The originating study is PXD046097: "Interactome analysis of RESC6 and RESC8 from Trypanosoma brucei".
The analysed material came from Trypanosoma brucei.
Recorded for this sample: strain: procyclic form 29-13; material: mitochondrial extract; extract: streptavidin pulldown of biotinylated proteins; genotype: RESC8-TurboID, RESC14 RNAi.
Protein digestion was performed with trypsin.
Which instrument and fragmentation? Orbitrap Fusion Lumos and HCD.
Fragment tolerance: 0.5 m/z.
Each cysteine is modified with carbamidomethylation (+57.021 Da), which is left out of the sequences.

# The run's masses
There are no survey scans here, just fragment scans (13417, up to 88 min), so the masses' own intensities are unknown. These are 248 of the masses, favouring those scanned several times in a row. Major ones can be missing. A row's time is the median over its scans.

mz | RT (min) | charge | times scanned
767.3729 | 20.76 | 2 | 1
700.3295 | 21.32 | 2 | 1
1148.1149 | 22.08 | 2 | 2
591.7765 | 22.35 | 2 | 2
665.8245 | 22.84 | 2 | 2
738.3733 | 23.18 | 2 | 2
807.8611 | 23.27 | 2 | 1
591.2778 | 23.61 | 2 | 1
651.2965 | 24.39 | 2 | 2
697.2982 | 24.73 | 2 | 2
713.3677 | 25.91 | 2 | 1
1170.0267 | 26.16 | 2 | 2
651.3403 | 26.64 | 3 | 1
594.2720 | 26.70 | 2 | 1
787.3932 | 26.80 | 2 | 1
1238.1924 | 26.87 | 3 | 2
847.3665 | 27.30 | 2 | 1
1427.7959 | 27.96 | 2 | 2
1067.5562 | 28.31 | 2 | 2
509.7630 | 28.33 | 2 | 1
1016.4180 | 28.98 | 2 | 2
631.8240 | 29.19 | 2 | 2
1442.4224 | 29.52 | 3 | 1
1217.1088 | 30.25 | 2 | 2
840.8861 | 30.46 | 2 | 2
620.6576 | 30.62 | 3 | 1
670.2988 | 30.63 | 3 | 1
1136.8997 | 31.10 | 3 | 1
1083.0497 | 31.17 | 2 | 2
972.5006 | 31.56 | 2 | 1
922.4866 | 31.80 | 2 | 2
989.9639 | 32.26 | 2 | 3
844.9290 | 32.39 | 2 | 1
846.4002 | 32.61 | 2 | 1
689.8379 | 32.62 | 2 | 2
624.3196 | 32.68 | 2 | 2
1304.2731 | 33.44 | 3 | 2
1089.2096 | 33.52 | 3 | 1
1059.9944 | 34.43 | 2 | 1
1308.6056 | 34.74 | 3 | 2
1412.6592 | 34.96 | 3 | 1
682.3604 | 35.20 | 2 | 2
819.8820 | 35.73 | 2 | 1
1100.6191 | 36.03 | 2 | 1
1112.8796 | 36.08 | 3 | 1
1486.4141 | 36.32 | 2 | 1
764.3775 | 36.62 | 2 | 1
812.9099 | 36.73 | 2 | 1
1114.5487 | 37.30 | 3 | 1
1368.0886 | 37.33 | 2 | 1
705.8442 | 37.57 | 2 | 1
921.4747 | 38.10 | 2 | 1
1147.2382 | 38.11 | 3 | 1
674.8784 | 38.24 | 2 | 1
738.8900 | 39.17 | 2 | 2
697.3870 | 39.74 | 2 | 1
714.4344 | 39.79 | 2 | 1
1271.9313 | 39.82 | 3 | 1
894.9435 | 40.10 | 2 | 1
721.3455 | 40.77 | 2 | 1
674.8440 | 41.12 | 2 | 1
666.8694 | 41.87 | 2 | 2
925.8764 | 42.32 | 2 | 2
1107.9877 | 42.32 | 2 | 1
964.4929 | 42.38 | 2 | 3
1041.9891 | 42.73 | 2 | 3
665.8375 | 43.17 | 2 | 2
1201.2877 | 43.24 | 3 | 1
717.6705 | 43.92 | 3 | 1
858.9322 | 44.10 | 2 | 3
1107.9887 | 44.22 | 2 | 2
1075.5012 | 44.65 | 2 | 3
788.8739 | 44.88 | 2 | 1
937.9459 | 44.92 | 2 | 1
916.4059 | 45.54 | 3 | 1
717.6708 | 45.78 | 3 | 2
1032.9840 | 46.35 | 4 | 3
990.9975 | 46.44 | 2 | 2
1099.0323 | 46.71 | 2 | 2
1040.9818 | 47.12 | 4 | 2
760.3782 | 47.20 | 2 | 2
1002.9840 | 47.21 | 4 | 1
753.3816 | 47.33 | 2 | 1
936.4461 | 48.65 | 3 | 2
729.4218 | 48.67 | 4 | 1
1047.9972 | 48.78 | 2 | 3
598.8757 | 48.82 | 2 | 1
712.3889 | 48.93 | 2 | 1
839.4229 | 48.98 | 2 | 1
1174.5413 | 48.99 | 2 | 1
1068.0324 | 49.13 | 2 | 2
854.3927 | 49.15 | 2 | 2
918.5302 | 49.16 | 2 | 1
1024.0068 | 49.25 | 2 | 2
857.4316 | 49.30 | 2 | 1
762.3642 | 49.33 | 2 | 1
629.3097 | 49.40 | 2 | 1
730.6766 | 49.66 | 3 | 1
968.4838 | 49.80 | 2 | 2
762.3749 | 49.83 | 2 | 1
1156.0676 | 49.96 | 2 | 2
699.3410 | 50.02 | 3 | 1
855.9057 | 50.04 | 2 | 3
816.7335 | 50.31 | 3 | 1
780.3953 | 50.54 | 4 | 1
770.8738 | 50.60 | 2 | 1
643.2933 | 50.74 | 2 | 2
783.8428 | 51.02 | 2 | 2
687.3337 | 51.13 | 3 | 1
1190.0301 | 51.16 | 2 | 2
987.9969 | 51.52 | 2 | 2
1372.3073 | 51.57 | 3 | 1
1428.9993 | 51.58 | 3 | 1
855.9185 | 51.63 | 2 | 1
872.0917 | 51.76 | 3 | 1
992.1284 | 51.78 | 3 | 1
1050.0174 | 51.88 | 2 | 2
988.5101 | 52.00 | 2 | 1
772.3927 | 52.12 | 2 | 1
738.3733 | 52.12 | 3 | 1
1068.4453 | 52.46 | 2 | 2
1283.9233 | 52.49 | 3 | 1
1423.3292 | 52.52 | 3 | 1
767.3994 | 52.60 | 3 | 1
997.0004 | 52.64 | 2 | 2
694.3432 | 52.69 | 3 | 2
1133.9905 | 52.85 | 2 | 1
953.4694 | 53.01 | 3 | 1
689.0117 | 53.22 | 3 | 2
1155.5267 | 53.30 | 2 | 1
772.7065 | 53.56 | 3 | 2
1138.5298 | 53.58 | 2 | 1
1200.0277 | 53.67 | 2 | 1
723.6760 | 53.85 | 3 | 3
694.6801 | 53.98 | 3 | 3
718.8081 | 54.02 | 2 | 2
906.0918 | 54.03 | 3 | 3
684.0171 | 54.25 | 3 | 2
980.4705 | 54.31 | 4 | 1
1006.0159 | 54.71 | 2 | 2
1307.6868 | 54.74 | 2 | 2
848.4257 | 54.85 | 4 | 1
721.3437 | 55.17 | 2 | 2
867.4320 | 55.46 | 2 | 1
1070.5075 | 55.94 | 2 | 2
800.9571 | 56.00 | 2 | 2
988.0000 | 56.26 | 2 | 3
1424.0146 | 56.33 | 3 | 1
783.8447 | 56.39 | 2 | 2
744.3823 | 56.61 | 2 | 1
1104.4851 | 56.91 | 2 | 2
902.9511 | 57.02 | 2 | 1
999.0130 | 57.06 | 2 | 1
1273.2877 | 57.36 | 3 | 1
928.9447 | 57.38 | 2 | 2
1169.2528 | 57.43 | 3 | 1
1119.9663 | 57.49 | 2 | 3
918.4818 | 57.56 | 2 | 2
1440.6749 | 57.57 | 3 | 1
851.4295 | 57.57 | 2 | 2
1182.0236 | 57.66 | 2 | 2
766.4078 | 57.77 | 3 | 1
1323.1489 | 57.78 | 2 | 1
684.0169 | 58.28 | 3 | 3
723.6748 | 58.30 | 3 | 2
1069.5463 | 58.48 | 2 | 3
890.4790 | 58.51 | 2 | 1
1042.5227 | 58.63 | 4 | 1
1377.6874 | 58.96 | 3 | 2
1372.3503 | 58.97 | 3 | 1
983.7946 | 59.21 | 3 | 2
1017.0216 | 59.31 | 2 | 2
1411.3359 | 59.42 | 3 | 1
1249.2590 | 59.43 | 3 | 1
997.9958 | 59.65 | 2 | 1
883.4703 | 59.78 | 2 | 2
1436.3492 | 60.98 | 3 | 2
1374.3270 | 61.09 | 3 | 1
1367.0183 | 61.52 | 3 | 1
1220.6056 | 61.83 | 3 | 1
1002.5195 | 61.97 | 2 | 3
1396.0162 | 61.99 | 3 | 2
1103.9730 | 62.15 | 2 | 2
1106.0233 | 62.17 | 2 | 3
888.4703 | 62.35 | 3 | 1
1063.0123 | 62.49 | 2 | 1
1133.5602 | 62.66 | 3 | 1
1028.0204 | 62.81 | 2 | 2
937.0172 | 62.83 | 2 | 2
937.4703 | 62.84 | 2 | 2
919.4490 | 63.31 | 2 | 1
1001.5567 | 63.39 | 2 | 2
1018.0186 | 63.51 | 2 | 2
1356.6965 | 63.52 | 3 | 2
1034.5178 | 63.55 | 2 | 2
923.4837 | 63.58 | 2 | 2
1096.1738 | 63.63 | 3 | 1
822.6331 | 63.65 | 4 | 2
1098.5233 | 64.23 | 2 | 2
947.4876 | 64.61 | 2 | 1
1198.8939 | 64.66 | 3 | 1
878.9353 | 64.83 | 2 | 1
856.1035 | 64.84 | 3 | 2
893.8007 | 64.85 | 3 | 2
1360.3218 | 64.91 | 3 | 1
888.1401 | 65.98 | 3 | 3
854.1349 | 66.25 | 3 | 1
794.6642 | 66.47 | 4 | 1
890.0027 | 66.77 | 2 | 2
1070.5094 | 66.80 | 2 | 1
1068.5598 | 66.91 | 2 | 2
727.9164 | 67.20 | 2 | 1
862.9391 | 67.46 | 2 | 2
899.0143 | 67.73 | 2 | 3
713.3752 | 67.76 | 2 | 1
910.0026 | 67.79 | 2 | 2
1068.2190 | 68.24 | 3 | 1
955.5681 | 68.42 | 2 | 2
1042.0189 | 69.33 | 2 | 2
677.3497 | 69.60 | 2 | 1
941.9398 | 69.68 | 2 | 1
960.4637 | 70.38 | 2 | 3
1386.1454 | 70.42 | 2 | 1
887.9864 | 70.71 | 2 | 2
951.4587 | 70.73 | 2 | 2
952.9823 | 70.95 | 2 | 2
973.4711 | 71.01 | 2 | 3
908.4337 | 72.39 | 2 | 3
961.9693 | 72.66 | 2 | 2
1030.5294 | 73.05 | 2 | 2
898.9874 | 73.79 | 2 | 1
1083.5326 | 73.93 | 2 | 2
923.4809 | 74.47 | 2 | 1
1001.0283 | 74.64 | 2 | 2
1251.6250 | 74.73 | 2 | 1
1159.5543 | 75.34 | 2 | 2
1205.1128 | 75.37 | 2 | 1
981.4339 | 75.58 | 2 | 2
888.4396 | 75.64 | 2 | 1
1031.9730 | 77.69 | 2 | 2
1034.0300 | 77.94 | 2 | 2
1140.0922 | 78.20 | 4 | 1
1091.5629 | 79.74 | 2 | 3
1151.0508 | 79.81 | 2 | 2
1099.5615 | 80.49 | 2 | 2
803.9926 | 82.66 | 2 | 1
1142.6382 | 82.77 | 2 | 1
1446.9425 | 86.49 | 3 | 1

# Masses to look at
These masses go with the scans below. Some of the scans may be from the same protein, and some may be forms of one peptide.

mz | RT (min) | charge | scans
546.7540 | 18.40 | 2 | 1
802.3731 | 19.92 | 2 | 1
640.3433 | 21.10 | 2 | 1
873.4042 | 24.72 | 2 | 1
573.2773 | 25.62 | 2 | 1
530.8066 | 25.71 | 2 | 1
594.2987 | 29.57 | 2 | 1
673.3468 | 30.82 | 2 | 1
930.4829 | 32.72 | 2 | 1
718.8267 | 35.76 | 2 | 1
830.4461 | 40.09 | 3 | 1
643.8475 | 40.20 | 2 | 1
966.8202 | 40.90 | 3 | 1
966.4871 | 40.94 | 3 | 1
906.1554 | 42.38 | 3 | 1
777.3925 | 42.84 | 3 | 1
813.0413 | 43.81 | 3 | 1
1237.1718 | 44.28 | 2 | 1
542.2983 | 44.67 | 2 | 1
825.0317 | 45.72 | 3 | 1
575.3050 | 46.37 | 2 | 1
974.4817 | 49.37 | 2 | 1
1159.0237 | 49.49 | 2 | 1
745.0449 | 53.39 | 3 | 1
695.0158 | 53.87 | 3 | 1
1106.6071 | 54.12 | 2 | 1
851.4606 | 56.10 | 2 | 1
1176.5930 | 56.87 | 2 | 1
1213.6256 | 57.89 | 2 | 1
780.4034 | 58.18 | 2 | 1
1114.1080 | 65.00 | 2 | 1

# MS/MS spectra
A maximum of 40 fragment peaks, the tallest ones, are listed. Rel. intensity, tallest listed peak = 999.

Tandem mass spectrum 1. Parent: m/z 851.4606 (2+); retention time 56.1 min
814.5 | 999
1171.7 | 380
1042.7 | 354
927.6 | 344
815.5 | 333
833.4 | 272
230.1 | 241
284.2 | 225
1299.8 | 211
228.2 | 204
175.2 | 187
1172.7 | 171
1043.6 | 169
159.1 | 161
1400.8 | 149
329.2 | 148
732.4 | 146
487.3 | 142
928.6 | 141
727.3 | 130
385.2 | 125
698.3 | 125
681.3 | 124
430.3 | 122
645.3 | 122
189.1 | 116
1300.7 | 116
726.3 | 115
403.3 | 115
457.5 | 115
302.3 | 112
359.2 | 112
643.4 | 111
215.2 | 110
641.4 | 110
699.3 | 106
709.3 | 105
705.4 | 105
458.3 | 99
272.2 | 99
Fragment assignments: y1 (175.2), b2 (189.1), b3-H2O (284.2), b3 (302.3), y3 (359.2), b4-H2O (385.2), b4 (403.3), y4 (430.3), y12-H2O++ (641.4), b6-NH3 (643.4), y8 (814.5), y8 iso1 (815.5), y9 (927.6), y9 iso1 (928.6), y10 (1042.7), y10 iso1 (1043.6), y11 (1171.7), y11 iso1 (1172.7), y12 (1299.8), y12 iso1 (1300.7), y13 (1400.8)
Match: TSLTQEDLPSSLAALR
Match confidence: almost certain
Source protein: 3'-phosphate/5'-hydroxy nucleic acid ligase (Tb10.26.0830, Q389M0)

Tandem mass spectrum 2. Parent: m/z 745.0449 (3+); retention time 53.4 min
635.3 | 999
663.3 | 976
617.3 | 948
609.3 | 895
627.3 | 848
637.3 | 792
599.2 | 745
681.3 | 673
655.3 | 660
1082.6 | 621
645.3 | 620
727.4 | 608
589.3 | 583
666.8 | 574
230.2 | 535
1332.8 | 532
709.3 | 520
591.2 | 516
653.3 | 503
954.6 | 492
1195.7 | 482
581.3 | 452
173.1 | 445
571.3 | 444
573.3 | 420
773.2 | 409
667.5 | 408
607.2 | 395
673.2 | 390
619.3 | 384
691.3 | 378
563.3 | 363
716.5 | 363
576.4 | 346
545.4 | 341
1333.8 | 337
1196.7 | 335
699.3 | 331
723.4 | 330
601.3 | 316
Fragment assignments: b2 (230.2), y4 or b11++ (576.4), y11++ (666.8), y12++ (716.5), y13++ or b15++ (773.2), y8 (954.6), y9 (1082.6), y10 (1195.7), y10 iso1 (1196.7), y11 (1332.8), y11 iso1 (1333.8)
Match: NDDGSSILVHLQGAHLTNWR
Match confidence: highly likely
Source protein: glucose-6-phosphate 1-epimerase (Tb04.2L9.540, Q581U5)

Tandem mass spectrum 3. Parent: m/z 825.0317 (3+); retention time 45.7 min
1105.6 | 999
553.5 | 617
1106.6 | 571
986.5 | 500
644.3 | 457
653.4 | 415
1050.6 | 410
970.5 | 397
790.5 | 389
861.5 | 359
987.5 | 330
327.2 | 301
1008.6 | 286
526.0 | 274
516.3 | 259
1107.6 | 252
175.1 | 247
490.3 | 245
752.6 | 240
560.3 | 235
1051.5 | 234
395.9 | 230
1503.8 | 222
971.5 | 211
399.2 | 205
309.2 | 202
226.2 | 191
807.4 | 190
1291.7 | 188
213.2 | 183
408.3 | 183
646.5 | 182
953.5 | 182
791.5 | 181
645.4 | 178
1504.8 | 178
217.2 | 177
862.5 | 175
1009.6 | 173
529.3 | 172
Fragment assignments: y1 (175.1), b2 (226.2), b3-H2O (309.2), b3 or y4++ (327.2), y5++ (395.9), y3 (490.3), b5 (529.3), y8++ (553.5), b6 (644.3), b6 iso1 (645.4), y10++ (646.5), y4 (653.4), y12++ (752.6), y5 (790.5), y5 iso1 (791.5), y6 (861.5), y6 iso1 (862.5), b9-NH3 (953.5), b9 (970.5), b9 iso1 (971.5), y7 (1008.6), y7 iso1 (1009.6), y8 (1105.6), y8 iso1 (1106.6), y10 (1291.7), y12 (1503.8), y12 iso1 (1504.8)
Match: KPTSDDPNDPDGEPFAHYWER
Match confidence: almost certain
Source protein: Uncharacterized protein (Tb05.29K2.760, Q57VV7)

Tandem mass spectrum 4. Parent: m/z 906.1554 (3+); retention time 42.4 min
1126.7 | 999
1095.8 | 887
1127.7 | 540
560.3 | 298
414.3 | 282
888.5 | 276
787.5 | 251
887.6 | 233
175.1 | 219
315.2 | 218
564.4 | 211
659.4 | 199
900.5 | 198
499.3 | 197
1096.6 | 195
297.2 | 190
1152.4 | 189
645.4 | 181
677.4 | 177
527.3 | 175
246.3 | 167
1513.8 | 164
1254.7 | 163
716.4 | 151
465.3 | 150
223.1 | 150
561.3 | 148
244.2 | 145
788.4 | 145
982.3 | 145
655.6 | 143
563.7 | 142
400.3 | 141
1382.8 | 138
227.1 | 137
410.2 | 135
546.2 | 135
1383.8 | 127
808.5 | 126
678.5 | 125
Fragment assignments: y1 (175.1), b2-NH3 (227.1), b2 (244.2), y2 (246.3), b3-H2O (297.2), b3 (315.2), y4 (400.3), b4 (414.3), a5 or y15-H2O+++ (499.3), b5 (527.3), b10++ (546.2), b15+++ or y12++ (563.7), y7 (645.4), y8 (716.4), y9 (787.5), y9 iso1 (788.4), y10 (900.5), y21++ (1095.8), y12 (1126.7), y12 iso1 (1127.7), y22++ (1152.4), y13 (1254.7), y14 (1382.8), y14 iso1 (1383.8), y15 (1513.8)
Match: DKAVIPTHEVLMQKPELAAGSTPGAR
Match confidence: almost certain
Source protein: Uncharacterized protein (Tb09.211.3000, Q38DK6)

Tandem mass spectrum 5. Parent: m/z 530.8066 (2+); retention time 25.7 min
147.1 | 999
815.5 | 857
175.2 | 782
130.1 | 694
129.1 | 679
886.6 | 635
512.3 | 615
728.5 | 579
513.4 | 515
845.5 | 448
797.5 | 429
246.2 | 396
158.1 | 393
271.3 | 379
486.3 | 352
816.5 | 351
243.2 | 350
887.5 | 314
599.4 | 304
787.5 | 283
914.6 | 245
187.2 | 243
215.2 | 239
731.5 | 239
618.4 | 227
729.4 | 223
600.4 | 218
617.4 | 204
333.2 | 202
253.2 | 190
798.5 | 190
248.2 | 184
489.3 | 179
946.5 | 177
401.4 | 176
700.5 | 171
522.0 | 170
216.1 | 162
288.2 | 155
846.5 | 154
Fragment assignments: y1-H2O (129.1), y1 (147.1), y2 (246.2), b2-NH3 (253.2), y5++ (288.2), y3 (333.2), b4 (486.3), precursor-H2O++ (522.0), b5 (599.4), a6 (700.5), b6 (728.5), b6 iso1 (729.4), a7 (787.5), b7-H2O (797.5), b7 (815.5), b7 iso1 (816.5), b8 (914.6)
Match: LRSEIESVK
Match confidence: almost certain

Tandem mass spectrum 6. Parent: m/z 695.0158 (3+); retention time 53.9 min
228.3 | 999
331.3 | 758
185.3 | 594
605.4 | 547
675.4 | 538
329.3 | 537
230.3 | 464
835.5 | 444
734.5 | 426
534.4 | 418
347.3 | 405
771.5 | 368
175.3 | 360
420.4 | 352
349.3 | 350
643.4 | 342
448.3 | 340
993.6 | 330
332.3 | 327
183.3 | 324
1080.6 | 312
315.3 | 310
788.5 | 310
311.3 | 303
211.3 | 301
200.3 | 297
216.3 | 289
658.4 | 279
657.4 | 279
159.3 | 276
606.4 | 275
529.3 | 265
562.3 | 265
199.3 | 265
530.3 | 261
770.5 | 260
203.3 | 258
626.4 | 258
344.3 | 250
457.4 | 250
Fragment assignments: y3++ (159.3), y1 (175.3), y11++ or b11++ (562.3), y13++ (626.4)
Match: VESGSCIVAGYSGSVSLLAAR
Match confidence: less likely
Other possibilities: EKPFKFPESWDSQSSKR - less likely
Source protein: Anaphase-promoting complex subunit 4-like WD40 domain-containing protein (Tb05.27M3.360, Q57Z67), if the peptide is right

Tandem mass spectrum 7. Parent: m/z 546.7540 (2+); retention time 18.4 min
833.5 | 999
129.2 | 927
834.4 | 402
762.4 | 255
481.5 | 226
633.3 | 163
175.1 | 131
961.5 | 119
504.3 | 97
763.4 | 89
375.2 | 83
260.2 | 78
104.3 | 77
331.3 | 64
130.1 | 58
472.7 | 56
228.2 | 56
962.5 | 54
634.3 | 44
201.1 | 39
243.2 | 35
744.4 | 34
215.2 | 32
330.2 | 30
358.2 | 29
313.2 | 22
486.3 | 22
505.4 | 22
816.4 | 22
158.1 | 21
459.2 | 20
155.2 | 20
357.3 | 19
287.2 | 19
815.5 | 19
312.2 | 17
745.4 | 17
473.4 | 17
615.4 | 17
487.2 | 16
Fragment assignments: y1-NH3 (158.1), y1 (175.1), b2-NH3 (243.2), b2 (260.2), y2-NH3 (287.2), b3-H2O (313.2), b3 (331.3), y3-H2O (357.3), y3-NH3 (358.2), y3 (375.2), y8++ (481.5), y4-H2O (486.3), y4 (504.3), y4 iso1 (505.4), y5-H2O (615.4), y5 (633.3), y5 iso1 (634.3), y6-H2O (744.4), y6 (762.4), y6 iso1 (763.4), y7-H2O (815.5), y7-NH3 (816.4), y7 (833.5), y7 iso1 (834.4), y8 (961.5), y8 iso1 (962.5)
Match: MKAEEEAER
Match confidence: almost certain
Source protein: DUF7759 domain-containing protein (Tb04.3M17.610, Q584J4)

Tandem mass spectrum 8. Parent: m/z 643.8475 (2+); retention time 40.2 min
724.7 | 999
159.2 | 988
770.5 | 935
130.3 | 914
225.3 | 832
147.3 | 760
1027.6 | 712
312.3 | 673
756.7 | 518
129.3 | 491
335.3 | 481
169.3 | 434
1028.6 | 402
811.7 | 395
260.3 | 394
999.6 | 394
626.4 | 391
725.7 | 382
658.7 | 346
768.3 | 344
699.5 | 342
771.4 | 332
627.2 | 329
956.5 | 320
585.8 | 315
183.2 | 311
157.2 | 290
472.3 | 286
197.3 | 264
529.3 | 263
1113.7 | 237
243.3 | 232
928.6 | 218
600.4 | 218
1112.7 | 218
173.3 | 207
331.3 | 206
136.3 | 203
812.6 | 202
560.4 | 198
Fragment assignments: a1 or y1-H2O (129.3), y1 (147.3), imm. W (159.2), y2-NH3 (243.3), y2 (260.3), y3 (331.3), b4 (529.3), b5 (600.4), b6 (699.5), b7 (770.5), b7 iso1 (771.4), a8 (928.6), b8 (956.5), b9 (1027.6), b9 iso1 (1028.6), y10-H2O or a10 (1112.7), y10-NH3 (1113.7)
Match: RQEDAVAWAIK
Match confidence: almost certain
Source protein: Uncharacterized protein (Tb05.29K2.760, Q57VV7)

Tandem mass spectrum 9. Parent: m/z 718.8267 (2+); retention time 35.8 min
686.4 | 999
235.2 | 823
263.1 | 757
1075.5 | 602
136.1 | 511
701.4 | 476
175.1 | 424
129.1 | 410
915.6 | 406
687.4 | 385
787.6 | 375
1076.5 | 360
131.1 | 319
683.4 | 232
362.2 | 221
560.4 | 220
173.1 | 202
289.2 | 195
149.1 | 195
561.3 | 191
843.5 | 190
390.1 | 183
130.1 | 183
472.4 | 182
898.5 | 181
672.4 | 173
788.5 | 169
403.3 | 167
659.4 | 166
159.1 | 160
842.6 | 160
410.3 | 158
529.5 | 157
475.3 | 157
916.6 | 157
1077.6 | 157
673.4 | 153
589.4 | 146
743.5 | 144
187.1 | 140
Fragment assignments: y1 (175.1), a2 (235.2), b2 (263.1), b3 (362.2), y3 (403.3), y9-H2O++ (529.5), y5 (589.4), y6 (686.4), y6 iso1 (687.4), y7 (787.6), y7 iso1 (788.5), y8-NH3 (898.5), y8 (915.6), y8 iso1 (916.6), y9 (1075.5), y9 iso1 (1076.5)
Match: DFVCQTPGEVER
Match confidence: almost certain
Source protein: DUF7759 domain-containing protein (Tb04.3M17.610, Q584J4)

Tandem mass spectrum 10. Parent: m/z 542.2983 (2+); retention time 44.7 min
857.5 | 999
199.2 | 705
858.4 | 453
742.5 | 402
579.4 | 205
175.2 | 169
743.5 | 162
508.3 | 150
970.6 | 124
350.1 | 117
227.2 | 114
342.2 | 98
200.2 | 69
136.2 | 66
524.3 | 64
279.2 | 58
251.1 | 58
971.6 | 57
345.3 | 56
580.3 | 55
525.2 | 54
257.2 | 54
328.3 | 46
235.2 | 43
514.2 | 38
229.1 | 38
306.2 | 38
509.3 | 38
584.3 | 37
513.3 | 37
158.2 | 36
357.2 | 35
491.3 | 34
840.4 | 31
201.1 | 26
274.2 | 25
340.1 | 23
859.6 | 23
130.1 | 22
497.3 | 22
Fragment assignments: imm. Y (136.2), y1-NH3 (158.2), y1 (175.2), a2 (199.2), b2 (227.2), y2-NH3 (257.2), y2 (274.2), y3-NH3 (328.3), b3 (342.2), y3 (345.3), y4-NH3 (491.3), y4 (508.3), y4 iso1 (509.3), y5 (579.4), y5 iso1 (580.3), y6 (742.5), y6 iso1 (743.5), y7-NH3 (840.4), y7 (857.5), y7 iso1 (858.4), y8 (970.6), y8 iso1 (971.6)
Match: LIDYAYAVR
Match confidence: almost certain
Source protein: Uncharacterized protein (Tb08.26N11.110, Q582A8)

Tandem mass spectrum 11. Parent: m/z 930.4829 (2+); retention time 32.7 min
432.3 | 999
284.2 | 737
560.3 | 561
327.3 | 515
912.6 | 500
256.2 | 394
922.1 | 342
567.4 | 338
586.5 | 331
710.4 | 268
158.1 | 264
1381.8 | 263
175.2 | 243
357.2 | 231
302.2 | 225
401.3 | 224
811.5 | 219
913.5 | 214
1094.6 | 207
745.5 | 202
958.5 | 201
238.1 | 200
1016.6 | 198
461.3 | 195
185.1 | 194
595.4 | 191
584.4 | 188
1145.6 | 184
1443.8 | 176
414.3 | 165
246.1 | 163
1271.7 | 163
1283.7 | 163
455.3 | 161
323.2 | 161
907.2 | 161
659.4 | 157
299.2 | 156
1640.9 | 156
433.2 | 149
Fragment assignments: y1-NH3 (158.1), y1 (175.2), y3 (401.3), b5-H2O (455.3), b6 (586.5), y7 (745.5), y10 (1016.6), y11 (1145.6), y14 (1443.8), y16-H2O (1640.9)
Match: LSSQGLKEGVDASSVPER with an M+1 precursor
Match confidence: highly likely
Source protein: Uncharacterized protein (Tb09.211.3000, Q38DK6)

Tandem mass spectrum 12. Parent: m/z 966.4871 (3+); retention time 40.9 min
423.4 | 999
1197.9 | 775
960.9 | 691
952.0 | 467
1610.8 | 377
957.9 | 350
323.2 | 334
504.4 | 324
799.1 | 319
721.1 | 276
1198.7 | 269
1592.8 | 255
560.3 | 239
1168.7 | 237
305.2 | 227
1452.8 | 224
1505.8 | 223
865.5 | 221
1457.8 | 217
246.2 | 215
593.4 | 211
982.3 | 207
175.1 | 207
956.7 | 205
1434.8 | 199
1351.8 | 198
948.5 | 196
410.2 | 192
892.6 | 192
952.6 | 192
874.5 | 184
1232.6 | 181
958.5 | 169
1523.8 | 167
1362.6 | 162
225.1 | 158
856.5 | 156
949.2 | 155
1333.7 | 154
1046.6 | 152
Fragment assignments: y1 (175.1), y7++ (423.4), b4 (504.4), y11++ (593.4), y14++ (721.1), y25+++ (799.1), y19++ (892.6), y11-NH3 (1168.7), y25++ (1197.9), b28++ (1362.6), b15 (1457.8), y15-H2O (1523.8)
Match: SIFRPPTVSEGAGGTPSAPAGDANTPMRR
Match confidence: highly likely
Source protein: Uncharacterized protein (Tb09.211.3000, Q38DK6)

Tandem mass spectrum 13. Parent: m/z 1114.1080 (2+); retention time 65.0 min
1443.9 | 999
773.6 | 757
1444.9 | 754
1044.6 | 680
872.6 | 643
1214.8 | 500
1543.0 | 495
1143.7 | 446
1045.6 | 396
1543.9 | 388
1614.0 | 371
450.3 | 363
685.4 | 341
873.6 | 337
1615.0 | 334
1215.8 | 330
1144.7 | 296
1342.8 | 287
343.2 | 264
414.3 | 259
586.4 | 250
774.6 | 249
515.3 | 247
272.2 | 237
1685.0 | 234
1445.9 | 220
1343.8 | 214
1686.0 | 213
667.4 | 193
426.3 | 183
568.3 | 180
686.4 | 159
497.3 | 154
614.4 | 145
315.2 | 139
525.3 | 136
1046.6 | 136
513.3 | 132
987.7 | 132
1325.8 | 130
Fragment assignments: b3 (272.2), a4 (343.2), y4 (450.3), a6 (515.3), b6-H2O (525.3), a7 (586.4), b7 (614.4), b8-H2O (667.4), b8 (685.4), b8 iso1 (686.4), y7 (773.6), y7 iso1 (774.6), y8 (872.6), y8 iso1 (873.6), y9 (987.7), y10 (1044.6), y10 iso1 (1045.6), y11 (1143.7), y11 iso1 (1144.7), y12 (1214.8), y12 iso1 (1215.8), y13-NH3 (1325.8), y13 (1342.8), y13 iso1 (1343.8), y14 (1443.9), y14 iso1 (1444.9), y15 (1543.0), y15 iso1 (1543.9), y16 (1614.0), y16 iso1 (1615.0), y17 (1685.0), y17 iso1 (1686.0)
Match: VGDVTAAAVTQAVGDVPLISTSR
Match confidence: almost certain
Source protein: DUF7759 domain-containing protein (Tb04.3M17.610, Q584J4)

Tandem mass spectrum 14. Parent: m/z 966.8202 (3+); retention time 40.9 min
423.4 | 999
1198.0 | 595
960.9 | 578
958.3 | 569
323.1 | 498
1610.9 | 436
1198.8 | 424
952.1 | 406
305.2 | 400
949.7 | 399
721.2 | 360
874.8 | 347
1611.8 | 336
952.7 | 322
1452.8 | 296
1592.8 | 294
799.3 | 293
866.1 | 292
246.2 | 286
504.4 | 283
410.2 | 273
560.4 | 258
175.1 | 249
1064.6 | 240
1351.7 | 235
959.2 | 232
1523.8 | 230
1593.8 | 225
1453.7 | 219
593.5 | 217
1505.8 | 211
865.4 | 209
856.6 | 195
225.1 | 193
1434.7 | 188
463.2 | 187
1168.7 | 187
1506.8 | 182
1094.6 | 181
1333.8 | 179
Fragment assignments: y1 (175.1), y7++ (423.4), b4 (504.4), y11++ (593.5), y14++ (721.2), precursor-H2O+++ (960.9), y11-NH3 (1168.7), y25++ (1198.0), y15-H2O (1523.8)
Match: SIFRPPTVSEGAGGTPSAPAGDANTPMRR with an M+1 precursor
Match confidence: about even
Source protein: Uncharacterized protein (Tb09.211.3000, Q38DK6), if the peptide is right

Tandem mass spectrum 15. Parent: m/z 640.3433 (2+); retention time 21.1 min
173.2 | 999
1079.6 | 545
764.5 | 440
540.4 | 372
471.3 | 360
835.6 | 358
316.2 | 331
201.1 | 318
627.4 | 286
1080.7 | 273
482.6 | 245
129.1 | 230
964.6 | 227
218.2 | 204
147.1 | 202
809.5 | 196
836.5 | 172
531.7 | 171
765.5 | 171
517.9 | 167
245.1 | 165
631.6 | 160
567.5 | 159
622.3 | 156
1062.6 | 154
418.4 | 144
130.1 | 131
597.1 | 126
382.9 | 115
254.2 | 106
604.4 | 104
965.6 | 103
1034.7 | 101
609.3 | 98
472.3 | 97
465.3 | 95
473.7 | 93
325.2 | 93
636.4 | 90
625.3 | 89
Fragment assignments: y1-H2O (129.1), y1 (147.1), a2 (173.2), b2 (201.1), y2 (218.2), b3 (316.2), y7++ (382.9), y8++ (418.4), y5 (471.3), y5 iso1 (472.3), y10++ (540.4), b11++ (567.5), y11++ (597.1), a6 (625.3), y6 (627.4), precursor-H2O++ (631.6), y7 (764.5), y7 iso1 (765.5), b7 (809.5), y8 (835.6), y8 iso1 (836.5), y9 (964.6), y9 iso1 (965.6), b10 (1062.6), y10 (1079.6), y10 iso1 (1080.7)
Match: SLDEAHRPGVAK
Match confidence: almost certain
Source protein: DUF7759 domain-containing protein (Tb04.3M17.610, Q584J4)

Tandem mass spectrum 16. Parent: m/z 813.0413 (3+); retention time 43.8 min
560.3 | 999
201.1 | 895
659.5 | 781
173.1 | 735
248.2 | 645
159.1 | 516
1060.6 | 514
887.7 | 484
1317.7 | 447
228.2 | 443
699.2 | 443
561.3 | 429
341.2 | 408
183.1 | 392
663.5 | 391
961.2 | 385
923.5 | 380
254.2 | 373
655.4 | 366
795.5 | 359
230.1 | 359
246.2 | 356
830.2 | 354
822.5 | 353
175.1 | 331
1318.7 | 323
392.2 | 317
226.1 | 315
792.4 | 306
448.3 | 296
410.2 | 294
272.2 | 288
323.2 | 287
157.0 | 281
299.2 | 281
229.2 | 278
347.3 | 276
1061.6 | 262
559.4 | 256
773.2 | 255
Fragment assignments: a2 (173.1), b2-H2O (183.1), b2 (201.1), y2 (248.2), b3-H2O (254.2), b3 (272.2), b4-H2O (341.2), y3 (347.3), y4 (448.3), y5-NH3 (559.4), y11++ (659.5), y6 (663.5), y13++ (773.2), y7 (792.4), y14++ (830.2), y15++ (887.7), y8 (923.5), y16++ (961.2), y9 (1060.6), y9 iso1 (1061.6), y11 (1317.7), y11 iso1 (1318.7)
Match: EAASSAFDNNIEQHMESQTVTK
Match confidence: almost certain
Source protein: Kinetoplast-associated protein, putative (Tb08.10K10.440, Q57YV4)

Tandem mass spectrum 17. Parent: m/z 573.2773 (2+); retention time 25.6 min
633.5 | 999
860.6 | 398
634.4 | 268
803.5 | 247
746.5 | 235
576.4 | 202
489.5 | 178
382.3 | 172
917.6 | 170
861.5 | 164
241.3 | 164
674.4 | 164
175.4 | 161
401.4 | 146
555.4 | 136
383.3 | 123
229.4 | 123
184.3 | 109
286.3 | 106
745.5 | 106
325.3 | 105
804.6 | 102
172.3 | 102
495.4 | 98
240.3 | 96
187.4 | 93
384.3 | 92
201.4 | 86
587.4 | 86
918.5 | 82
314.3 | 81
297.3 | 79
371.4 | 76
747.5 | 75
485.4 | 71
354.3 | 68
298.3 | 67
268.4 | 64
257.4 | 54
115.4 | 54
Fragment assignments: y1 (175.4), b2 (187.4), b3-H2O (268.4), b3 (286.3), y3 or b4 (401.4), y5 (587.4), y6 (674.4), y7 or b8 (745.5), y8 (860.6), y8 iso1 (861.5)
Match: EGVDASSVPER
Match confidence: almost certain
Source protein: Uncharacterized protein (Tb09.211.3000, Q38DK6)

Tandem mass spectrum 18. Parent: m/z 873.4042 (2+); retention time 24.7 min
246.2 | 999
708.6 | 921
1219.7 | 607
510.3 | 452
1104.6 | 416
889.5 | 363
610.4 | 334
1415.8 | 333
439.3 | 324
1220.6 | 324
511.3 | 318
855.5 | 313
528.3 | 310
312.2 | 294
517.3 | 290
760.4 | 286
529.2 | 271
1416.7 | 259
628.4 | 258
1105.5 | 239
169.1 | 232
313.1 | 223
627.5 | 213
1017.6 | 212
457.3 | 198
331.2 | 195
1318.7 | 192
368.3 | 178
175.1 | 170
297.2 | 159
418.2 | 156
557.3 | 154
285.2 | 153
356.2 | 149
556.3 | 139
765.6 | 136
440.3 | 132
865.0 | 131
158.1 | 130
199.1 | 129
Fragment assignments: y1-NH3 (158.1), y1 (175.1), b2-H2O (199.1), y2 (246.2), b3 (331.2), y4 (418.2), b5-NH3 (510.3), y5 (517.3), y11++ (610.4), y6-H2O (628.4), y13++ (708.6), y7 (760.4), y14++ (765.6), y8 (889.5), y9 (1017.6), y10 (1104.6), y10 iso1 (1105.5), y11 (1219.7), y11 iso1 (1220.6), y12 (1318.7), y13 (1415.8), y13 iso1 (1416.7)
Match: DTNPVDSKENEVGDAR
Match confidence: almost certain
Source protein: Uncharacterized protein (Tb08.26N11.110, Q582A8)

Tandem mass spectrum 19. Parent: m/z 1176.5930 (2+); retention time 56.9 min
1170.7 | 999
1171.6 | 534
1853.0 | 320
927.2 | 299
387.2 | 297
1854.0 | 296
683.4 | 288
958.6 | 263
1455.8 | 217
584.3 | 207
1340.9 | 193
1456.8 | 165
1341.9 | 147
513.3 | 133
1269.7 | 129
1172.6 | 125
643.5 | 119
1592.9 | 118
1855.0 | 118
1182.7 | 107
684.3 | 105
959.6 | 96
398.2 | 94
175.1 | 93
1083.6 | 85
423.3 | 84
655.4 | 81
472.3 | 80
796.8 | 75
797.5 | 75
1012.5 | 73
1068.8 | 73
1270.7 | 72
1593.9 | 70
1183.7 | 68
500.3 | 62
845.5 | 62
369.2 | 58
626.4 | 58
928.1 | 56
Fragment assignments: y1 (175.1), b4-H2O (369.2), b4 (387.2), a5 (472.3), b5 (500.3), y5 (643.5), y14++ (796.8), y7 (845.5), y16++ (927.2), y8 (958.6), y8 iso1 (959.6), b9 (1012.5), y19++ (1068.8), b10 (1083.6), y10 (1170.7), y10 iso1 (1171.6), b11 (1182.7), b11 iso1 (1183.7), y11 (1269.7), y11 iso1 (1270.7), y12 (1340.9), y12 iso1 (1341.9), y13 (1455.8), y13 iso1 (1456.8), y14 (1592.9), y14 iso1 (1593.9), y16 (1853.0), y16 iso1 (1854.0)
Match: TDLGIPYHDAVPDLTTPELER
Match confidence: almost certain
Source protein: Uncharacterized protein (Tb05.29K2.760, Q57VV7)

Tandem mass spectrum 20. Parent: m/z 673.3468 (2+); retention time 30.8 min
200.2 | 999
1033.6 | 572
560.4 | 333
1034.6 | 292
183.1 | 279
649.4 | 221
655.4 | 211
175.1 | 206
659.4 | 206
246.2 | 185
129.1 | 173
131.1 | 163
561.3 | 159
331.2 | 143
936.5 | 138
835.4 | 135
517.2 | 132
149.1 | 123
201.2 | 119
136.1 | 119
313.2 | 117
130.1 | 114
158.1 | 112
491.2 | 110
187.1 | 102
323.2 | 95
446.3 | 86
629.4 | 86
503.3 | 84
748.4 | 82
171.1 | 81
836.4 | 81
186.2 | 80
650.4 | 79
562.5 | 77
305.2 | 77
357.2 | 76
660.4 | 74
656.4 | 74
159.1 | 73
Fragment assignments: y1-H2O (129.1), b2-NH3 (183.1), b2 (200.2), b3 (313.2), y3 (331.2), y4 (491.2), y10++ (517.2), y6 (649.4), y6 iso1 (650.4), y7 (748.4), y8 (835.4), y8 iso1 (836.4), y9 (936.5), y10 (1033.6), y10 iso1 (1034.6)
Match: AQIPTSVGTCPSK
Match confidence: almost certain
Source protein: Uncharacterized protein (Tb08.28L1.320, Q57YY3)

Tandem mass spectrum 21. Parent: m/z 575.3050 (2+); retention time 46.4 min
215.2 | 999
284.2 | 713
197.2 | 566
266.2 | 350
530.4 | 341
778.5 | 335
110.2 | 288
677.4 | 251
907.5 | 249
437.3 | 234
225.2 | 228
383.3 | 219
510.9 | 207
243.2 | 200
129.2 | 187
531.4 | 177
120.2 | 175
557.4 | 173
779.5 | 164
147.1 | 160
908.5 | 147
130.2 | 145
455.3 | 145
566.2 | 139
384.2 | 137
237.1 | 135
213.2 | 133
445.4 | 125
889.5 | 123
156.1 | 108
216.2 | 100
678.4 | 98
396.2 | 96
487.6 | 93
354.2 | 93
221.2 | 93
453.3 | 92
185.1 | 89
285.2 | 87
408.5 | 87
Fragment assignments: imm. H (110.2), imm. F (120.2), y1-H2O (129.2), y1 (147.1), a2 (215.2), b2-H2O (225.2), b2 (243.2), y2 (284.2), b3-H2O (354.2), y3 (383.3), b4-H2O (455.3), y8++ (510.9), y4 (530.4), precursor-H2O++ (566.2), y5 (677.4), y5 iso1 (678.4), y6 (778.5), y6 iso1 (779.5), y7-H2O (889.5), y7 (907.5), y7 iso1 (908.5)
Match: ELETFFVHK
Match confidence: almost certain
Source protein: Putative enoyl-CoA reductase (ENCR, Q57ZC7)

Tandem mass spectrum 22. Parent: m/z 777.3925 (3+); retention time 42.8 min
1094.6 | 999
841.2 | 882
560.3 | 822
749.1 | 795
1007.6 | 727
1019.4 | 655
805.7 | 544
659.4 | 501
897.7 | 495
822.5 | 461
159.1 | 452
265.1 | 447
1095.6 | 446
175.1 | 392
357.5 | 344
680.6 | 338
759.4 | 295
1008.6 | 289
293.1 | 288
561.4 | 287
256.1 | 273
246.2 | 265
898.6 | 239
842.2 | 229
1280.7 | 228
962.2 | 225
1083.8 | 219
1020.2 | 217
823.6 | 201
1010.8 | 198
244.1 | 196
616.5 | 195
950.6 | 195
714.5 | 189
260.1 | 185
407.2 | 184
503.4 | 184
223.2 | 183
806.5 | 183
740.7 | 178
Fragment assignments: y1 (175.1), a2 (265.1), b2 (293.1), b3 (407.2), y11++ (616.5), y12++ (680.6), y6 (714.5), y13++ (749.1), y14++ (805.7), y15++ (841.2), y16++ (897.7), y17++ (962.2), y18++ (1019.4), y19++ (1083.8)
Match: YENELALHQSVESDVNGLRR with an M+1 precursor
Match confidence: highly likely

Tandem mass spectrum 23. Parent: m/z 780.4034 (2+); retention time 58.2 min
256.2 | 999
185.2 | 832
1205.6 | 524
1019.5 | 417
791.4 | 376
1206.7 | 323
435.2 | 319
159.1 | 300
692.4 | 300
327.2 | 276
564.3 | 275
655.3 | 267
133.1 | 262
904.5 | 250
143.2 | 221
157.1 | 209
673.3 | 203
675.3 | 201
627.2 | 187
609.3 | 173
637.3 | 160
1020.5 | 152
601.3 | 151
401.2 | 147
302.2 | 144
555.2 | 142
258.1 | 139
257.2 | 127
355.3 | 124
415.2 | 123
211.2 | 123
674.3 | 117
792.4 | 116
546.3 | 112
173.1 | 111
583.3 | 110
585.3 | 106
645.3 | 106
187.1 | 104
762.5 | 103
Fragment assignments: a2 (157.1), imm. W (159.1), b2 (185.2), b3 (256.2), y2-NH3 (258.1), a4 (327.2), b4 (355.3), y3 (435.2), y4-H2O (546.3), y4 (564.3), y5-NH3 (675.3), y5 (692.4), y6 (791.4), y6 iso1 (792.4), y7 (904.5), y8 (1019.5), y8 iso1 (1020.5), y9 (1205.6), y9 iso1 (1206.7)
Match: LAAVWDIVQECQK
Match confidence: almost certain
Source protein: RNA-editing substrate-binding complex 8 protein HEAT repeats domain-containing protein (Tb10.6k15.0160, Q389W5)

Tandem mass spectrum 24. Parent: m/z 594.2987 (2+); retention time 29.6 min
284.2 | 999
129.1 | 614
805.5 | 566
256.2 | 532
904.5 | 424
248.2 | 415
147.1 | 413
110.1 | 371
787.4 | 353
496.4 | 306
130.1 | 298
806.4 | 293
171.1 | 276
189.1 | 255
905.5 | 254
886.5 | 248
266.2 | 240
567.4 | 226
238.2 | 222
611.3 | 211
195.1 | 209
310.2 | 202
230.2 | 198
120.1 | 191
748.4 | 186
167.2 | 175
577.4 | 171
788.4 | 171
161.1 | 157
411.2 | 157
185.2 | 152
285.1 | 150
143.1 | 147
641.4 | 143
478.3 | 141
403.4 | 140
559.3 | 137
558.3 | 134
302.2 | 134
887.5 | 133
Fragment assignments: imm. F (120.1), y1-H2O (129.1), a2 (143.1), y1 (147.1), b2 (171.1), a3 (256.2), b3-H2O (266.2), b3 (284.2), y2 (310.2), y7 (904.5), y7 iso1 (905.5)
Match: VALSFCAEYK
Match confidence: about even
Source protein: Expression site-associated gene 10 (ESAG10) protein (Tb427.BES134.1, B3GVM8), if the peptide is right

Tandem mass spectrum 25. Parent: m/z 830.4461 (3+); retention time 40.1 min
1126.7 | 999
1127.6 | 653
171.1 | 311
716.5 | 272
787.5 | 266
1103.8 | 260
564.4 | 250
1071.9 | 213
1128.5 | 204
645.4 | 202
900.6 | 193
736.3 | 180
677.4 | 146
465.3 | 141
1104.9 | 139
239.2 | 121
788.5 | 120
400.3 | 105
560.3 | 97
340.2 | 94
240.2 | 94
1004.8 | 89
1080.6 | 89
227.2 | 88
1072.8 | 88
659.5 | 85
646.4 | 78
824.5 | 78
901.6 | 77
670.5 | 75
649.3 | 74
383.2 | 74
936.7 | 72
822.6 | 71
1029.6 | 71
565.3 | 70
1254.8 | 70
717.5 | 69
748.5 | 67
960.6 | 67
Compared with scan 4, this peptide measures about 227.13 Da lighter. Shared peaks include that scan's y4, y7, y8, y9, y10, y12 and y13.
Fragment assignments: b2 (171.1), y4-NH3 (383.2), y4 (400.3), y7 (645.4), y7 iso1 (646.4), y8 (716.5), y8 iso1 (717.5), y21+++ (736.3), b7 (748.5), y9 (787.5), y9 iso1 (788.5), precursor-H2O+++ (824.5), y10 (900.6), y10 iso1 (901.6), b9 (960.6), y19++ (1004.8), y11 (1029.6), y21++ (1103.8), y12 (1126.7), y12 iso1 (1127.6), y13 (1254.8)
Match: AVIPTHEVLM(+15.99)QKPELAAGSTPGAR
Match confidence: almost certain
Source protein: Uncharacterized protein (Tb09.211.3000, Q38DK6)

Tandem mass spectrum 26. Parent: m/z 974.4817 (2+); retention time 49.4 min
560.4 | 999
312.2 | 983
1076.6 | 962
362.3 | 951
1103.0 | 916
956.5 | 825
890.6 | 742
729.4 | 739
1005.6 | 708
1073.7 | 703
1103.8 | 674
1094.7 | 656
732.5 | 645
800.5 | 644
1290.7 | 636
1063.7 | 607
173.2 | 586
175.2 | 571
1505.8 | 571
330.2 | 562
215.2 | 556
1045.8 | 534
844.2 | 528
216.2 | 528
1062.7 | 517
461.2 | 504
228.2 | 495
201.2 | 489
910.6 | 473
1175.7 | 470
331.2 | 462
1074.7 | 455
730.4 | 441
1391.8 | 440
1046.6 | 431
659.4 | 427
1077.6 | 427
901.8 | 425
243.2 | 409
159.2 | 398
Fragment assignments: a2 (215.2), b2 (243.2), b3-H2O (312.2), b3 (330.2), y3 (362.3), y4 (461.2), y5 (560.4), y7 (732.5), y9 (890.6), y10 (1005.6), y11 (1076.6), y11 iso1 (1077.6), y12 (1175.7), y13 (1290.7), y14 (1391.8), y15 (1505.8)
Match: ELSINTDVADSAGDVVSQK
Match confidence: almost certain
Source protein: Uncharacterized protein (Tb05.45E22.590, Q57Z20)

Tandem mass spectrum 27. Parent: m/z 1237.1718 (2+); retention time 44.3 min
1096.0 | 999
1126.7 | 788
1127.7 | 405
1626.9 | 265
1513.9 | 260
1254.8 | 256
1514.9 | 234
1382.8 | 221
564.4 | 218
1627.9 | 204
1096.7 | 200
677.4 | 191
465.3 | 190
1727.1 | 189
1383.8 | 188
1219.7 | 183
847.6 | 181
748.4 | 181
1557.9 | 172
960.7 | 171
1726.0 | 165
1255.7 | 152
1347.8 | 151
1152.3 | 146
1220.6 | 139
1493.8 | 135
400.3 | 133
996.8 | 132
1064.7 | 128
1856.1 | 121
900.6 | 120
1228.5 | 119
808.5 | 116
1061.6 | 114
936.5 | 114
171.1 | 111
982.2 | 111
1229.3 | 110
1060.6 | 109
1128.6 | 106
Compared with scan 25, the neutral mass is about 15.99 Da lighter. The peaks in common include that scan's b2, b7, b9, y4, y10, y12 and y13. Moved by the same mass, divided by the ion's charge: that scan's y19++ to 996.8, y21++ to 1096.0.
Fragment assignments: b2 (171.1), y4 (400.3), b7 (748.4), b8 (847.6), y10 (900.6), b9 (960.7), y19++ (996.8), y21++ (1096.0), y12 (1126.7), y12 iso1 (1127.7), y22++ (1152.3), b11 (1219.7), b11 iso1 (1220.6), precursor-H2O++ (1228.5), y13 (1254.8), y13 iso1 (1255.7), b12 (1347.8), y14 (1382.8), y14 iso1 (1383.8), y15 (1513.9), y15 iso1 (1514.9), y16 (1626.9), y16 iso1 (1627.9), y17 (1726.0), y17 iso1 (1727.1)
Match: AVIPTHEVLMQKPELAAGSTPGAR
Match confidence: highly likely
Source protein: Uncharacterized protein (Tb09.211.3000, Q38DK6)

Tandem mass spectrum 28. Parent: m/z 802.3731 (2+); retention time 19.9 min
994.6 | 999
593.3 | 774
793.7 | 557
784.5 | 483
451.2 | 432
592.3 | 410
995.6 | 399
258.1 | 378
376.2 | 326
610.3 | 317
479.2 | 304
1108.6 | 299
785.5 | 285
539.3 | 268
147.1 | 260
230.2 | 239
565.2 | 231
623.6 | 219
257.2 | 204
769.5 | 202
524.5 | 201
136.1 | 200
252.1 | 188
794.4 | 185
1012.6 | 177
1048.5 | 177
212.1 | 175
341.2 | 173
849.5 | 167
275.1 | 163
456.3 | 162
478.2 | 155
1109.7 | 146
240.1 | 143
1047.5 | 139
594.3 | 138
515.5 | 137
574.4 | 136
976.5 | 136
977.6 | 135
Fragment assignments: imm. Y (136.1), y1 (147.1), b2-H2O (212.1), b2 (230.2), y2-H2O (257.2), y2 (275.1), b3-H2O (341.2), y3 (376.2), b4-H2O (478.2), b4-NH3 (479.2), y4 (539.3), b5-H2O (592.3), b5-NH3 (593.3), b5-NH3 iso1 (594.3), b5 (610.3), y10++ (623.6), y6 (769.5), precursor-H2O++ (793.7), y8-H2O (976.5), y8 (994.6), y8 iso1 (995.6), b9-H2O (1047.5), b9-NH3 (1048.5), y9 (1108.6), y9 iso1 (1109.7)
Match: QTEHNPQTEYTQK
Match confidence: almost certain
Source protein: Uncharacterized protein (Tb05.29K2.760, Q57VV7)

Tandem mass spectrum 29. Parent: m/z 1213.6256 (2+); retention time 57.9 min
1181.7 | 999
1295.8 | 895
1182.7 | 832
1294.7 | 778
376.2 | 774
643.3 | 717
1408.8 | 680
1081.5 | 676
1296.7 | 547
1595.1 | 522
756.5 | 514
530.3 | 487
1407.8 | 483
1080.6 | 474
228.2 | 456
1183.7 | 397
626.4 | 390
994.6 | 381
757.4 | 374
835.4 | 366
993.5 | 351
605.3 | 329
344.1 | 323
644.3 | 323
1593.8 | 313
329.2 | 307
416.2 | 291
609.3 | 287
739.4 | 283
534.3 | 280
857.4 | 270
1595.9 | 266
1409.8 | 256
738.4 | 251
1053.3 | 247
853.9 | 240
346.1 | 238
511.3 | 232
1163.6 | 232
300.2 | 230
Fragment assignments: none
Match: unknown

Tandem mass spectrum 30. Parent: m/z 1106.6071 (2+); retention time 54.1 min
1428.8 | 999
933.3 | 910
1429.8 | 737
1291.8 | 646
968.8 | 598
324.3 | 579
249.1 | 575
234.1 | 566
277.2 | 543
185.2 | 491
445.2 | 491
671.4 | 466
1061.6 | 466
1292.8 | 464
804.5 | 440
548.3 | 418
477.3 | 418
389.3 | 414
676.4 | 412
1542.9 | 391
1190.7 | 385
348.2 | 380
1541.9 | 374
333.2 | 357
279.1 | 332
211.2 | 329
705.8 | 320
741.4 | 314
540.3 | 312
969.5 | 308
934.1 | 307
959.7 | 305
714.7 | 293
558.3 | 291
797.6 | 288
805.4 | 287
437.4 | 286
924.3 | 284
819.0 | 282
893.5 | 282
Fragment assignments: y2 (234.1), a2 (249.1), b2 (277.2), y3 (333.2), b3 (348.2), b4 (445.2), y5 (477.3), b5-H2O (540.3), y6 (548.3), b5 (558.3), b6 (671.4), y8 (676.4), y15++ (714.7), b15++ (797.6), y9 (804.5), y9 iso1 (805.4), y17-H2O++ (819.0), a8 (893.5), y19-H2O++ (924.3), y19++ (933.3), y20++ (968.8), y12 (1061.6), y13 (1190.7), y14 (1291.8), y14 iso1 (1292.8), y15 (1428.8), y15 iso1 (1429.8), y16 (1541.9), y16 iso1 (1542.9)
Match: YIAPLLLHTESGLQGAAGSVSK
Match confidence: almost certain
Source protein: Uncharacterized protein (Tb08.26N11.110, Q582A8)

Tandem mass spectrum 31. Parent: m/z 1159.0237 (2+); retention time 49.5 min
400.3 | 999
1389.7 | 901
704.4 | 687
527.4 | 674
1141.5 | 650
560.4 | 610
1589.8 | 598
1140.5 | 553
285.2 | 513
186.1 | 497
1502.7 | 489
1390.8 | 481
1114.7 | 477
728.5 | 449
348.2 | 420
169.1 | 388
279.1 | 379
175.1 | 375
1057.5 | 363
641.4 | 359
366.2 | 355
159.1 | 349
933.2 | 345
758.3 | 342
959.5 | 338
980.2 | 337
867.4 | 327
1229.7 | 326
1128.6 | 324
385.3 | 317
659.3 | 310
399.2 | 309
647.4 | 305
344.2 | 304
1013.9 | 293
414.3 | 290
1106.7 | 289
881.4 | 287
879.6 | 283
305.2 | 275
Fragment assignments: b2-NH3 (169.1), b2 (186.1), b3 (285.2), y4 (400.3), b4 (414.3), y5 (560.4), y6 (647.4), y7 (704.4), y8 (867.4), y10 (1128.6), y11 (1229.7), y12 (1389.7), y12 iso1 (1390.8), y13 (1502.7), y14 (1589.8)
Match: NAVEDAQSICTNFYGSCPGVK
Match confidence: almost certain
Source protein: Protein-serine/threonine kinase (TB927.1.1000, Q4GZB8)

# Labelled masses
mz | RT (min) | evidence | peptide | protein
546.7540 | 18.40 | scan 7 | MKAEEEAER | Tb04.3M17.610
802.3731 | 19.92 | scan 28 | QTEHNPQTEYTQK | Tb05.29K2.760
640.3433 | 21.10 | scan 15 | SLDEAHRPGVAK | Tb04.3M17.610
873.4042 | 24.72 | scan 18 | DTNPVDSKENEVGDAR | Tb08.26N11.110
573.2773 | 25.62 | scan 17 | EGVDASSVPER | Uncharacterized protein (Q38DK6)
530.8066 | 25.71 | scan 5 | LRSEIESVK | -
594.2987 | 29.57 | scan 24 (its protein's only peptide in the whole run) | VALSFCAEYK (uncertain) | Tb427.BES134.1, if the peptide is right (rests on one peptide)
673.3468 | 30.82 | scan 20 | AQIPTSVGTCPSK | Tb08.28L1.320
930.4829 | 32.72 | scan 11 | LSSQGLKEGVDASSVPER with an M+1 precursor | Uncharacterized protein (Q38DK6)
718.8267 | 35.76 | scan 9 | DFVCQTPGEVER | Tb04.3M17.610
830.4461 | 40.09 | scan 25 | AVIPTHEVLM(+15.99)QKPELAAGSTPGAR | Uncharacterized protein (Q38DK6)
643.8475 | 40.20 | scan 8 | RQEDAVAWAIK | Tb05.29K2.760
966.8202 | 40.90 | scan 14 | SIFRPPTVSEGAGGTPSAPAGDANTPMRR with an M+1 precursor (only a guess) | Uncharacterized protein (Q38DK6), if the peptide is right
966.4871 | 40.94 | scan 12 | SIFRPPTVSEGAGGTPSAPAGDANTPMRR | Uncharacterized protein (Q38DK6)
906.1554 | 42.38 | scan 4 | DKAVIPTHEVLMQKPELAAGSTPGAR | Uncharacterized protein (Q38DK6)
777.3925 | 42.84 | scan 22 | YENELALHQSVESDVNGLRR with an M+1 precursor | -
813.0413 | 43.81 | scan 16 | EAASSAFDNNIEQHMESQTVTK | Tb08.10K10.440
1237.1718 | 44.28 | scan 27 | AVIPTHEVLMQKPELAAGSTPGAR | Uncharacterized protein (Q38DK6)
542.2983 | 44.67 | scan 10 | LIDYAYAVR | Tb08.26N11.110
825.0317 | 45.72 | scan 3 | KPTSDDPNDPDGEPFAHYWER | Tb05.29K2.760
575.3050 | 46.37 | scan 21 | ELETFFVHK | ENCR
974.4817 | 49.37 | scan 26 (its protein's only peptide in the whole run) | ELSINTDVADSAGDVVSQK | Tb05.45E22.590 (rests on one peptide)
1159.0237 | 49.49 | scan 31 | NAVEDAQSICTNFYGSCPGVK | Protein-serine/threonine kinase (Q4GZB8)
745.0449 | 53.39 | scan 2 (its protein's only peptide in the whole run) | NDDGSSILVHLQGAHLTNWR | Tb04.2L9.540 (rests on one peptide)
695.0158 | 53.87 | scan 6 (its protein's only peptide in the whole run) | VESGSCIVAGYSGSVSLLAAR (only a guess) | Tb05.27M3.360, if the peptide is right (rests on one peptide)
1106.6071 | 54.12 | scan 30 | YIAPLLLHTESGLQGAAGSVSK | Tb08.26N11.110
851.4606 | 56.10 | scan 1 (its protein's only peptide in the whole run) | TSLTQEDLPSSLAALR | 3'-phosphate/5'-hydroxy nucleic acid ligase (Q389M0) (rests on one peptide)
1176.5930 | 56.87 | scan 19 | TDLGIPYHDAVPDLTTPELER | Tb05.29K2.760
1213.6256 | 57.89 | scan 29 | unknown | -
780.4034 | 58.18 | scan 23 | LAAVWDIVQECQK | RNA-editing substrate-binding complex 8 protein HEAT repeats domain-containing protein (Q389W5)
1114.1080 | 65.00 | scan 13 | VGDVTAAAVTQAVGDVPLISTSR | Tb04.3M17.610

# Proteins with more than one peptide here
- Scans 3, 8, 19 and 28: 4 peptides of Uncharacterized protein (Tb05.29K2.760, Q57VV7). These scans cover residues 71-81, 312-324 and 383-424 of its 493 residues.
- Scans 4, 11, 12, 17, 25 and 27: 5 peptides of Uncharacterized protein (Tb09.211.3000, Q38DK6). These scans cover residues 305-333, 356-373 and 385-410 of its 440 residues. Scan 14 may belong here too.
- Scans 7, 9, 13 and 15: 4 peptides of DUF7759 domain-containing protein (Tb04.3M17.610, Q584J4). These scans cover residues 87-98, 330-341, 995-1003 and 1231-1253 of its 1378 residues.
- Scans 10, 18 and 30: 3 peptides of Uncharacterized protein (Tb08.26N11.110, Q582A8). These scans cover residues 317-332, 382-390 and 413-434 of its 587 residues.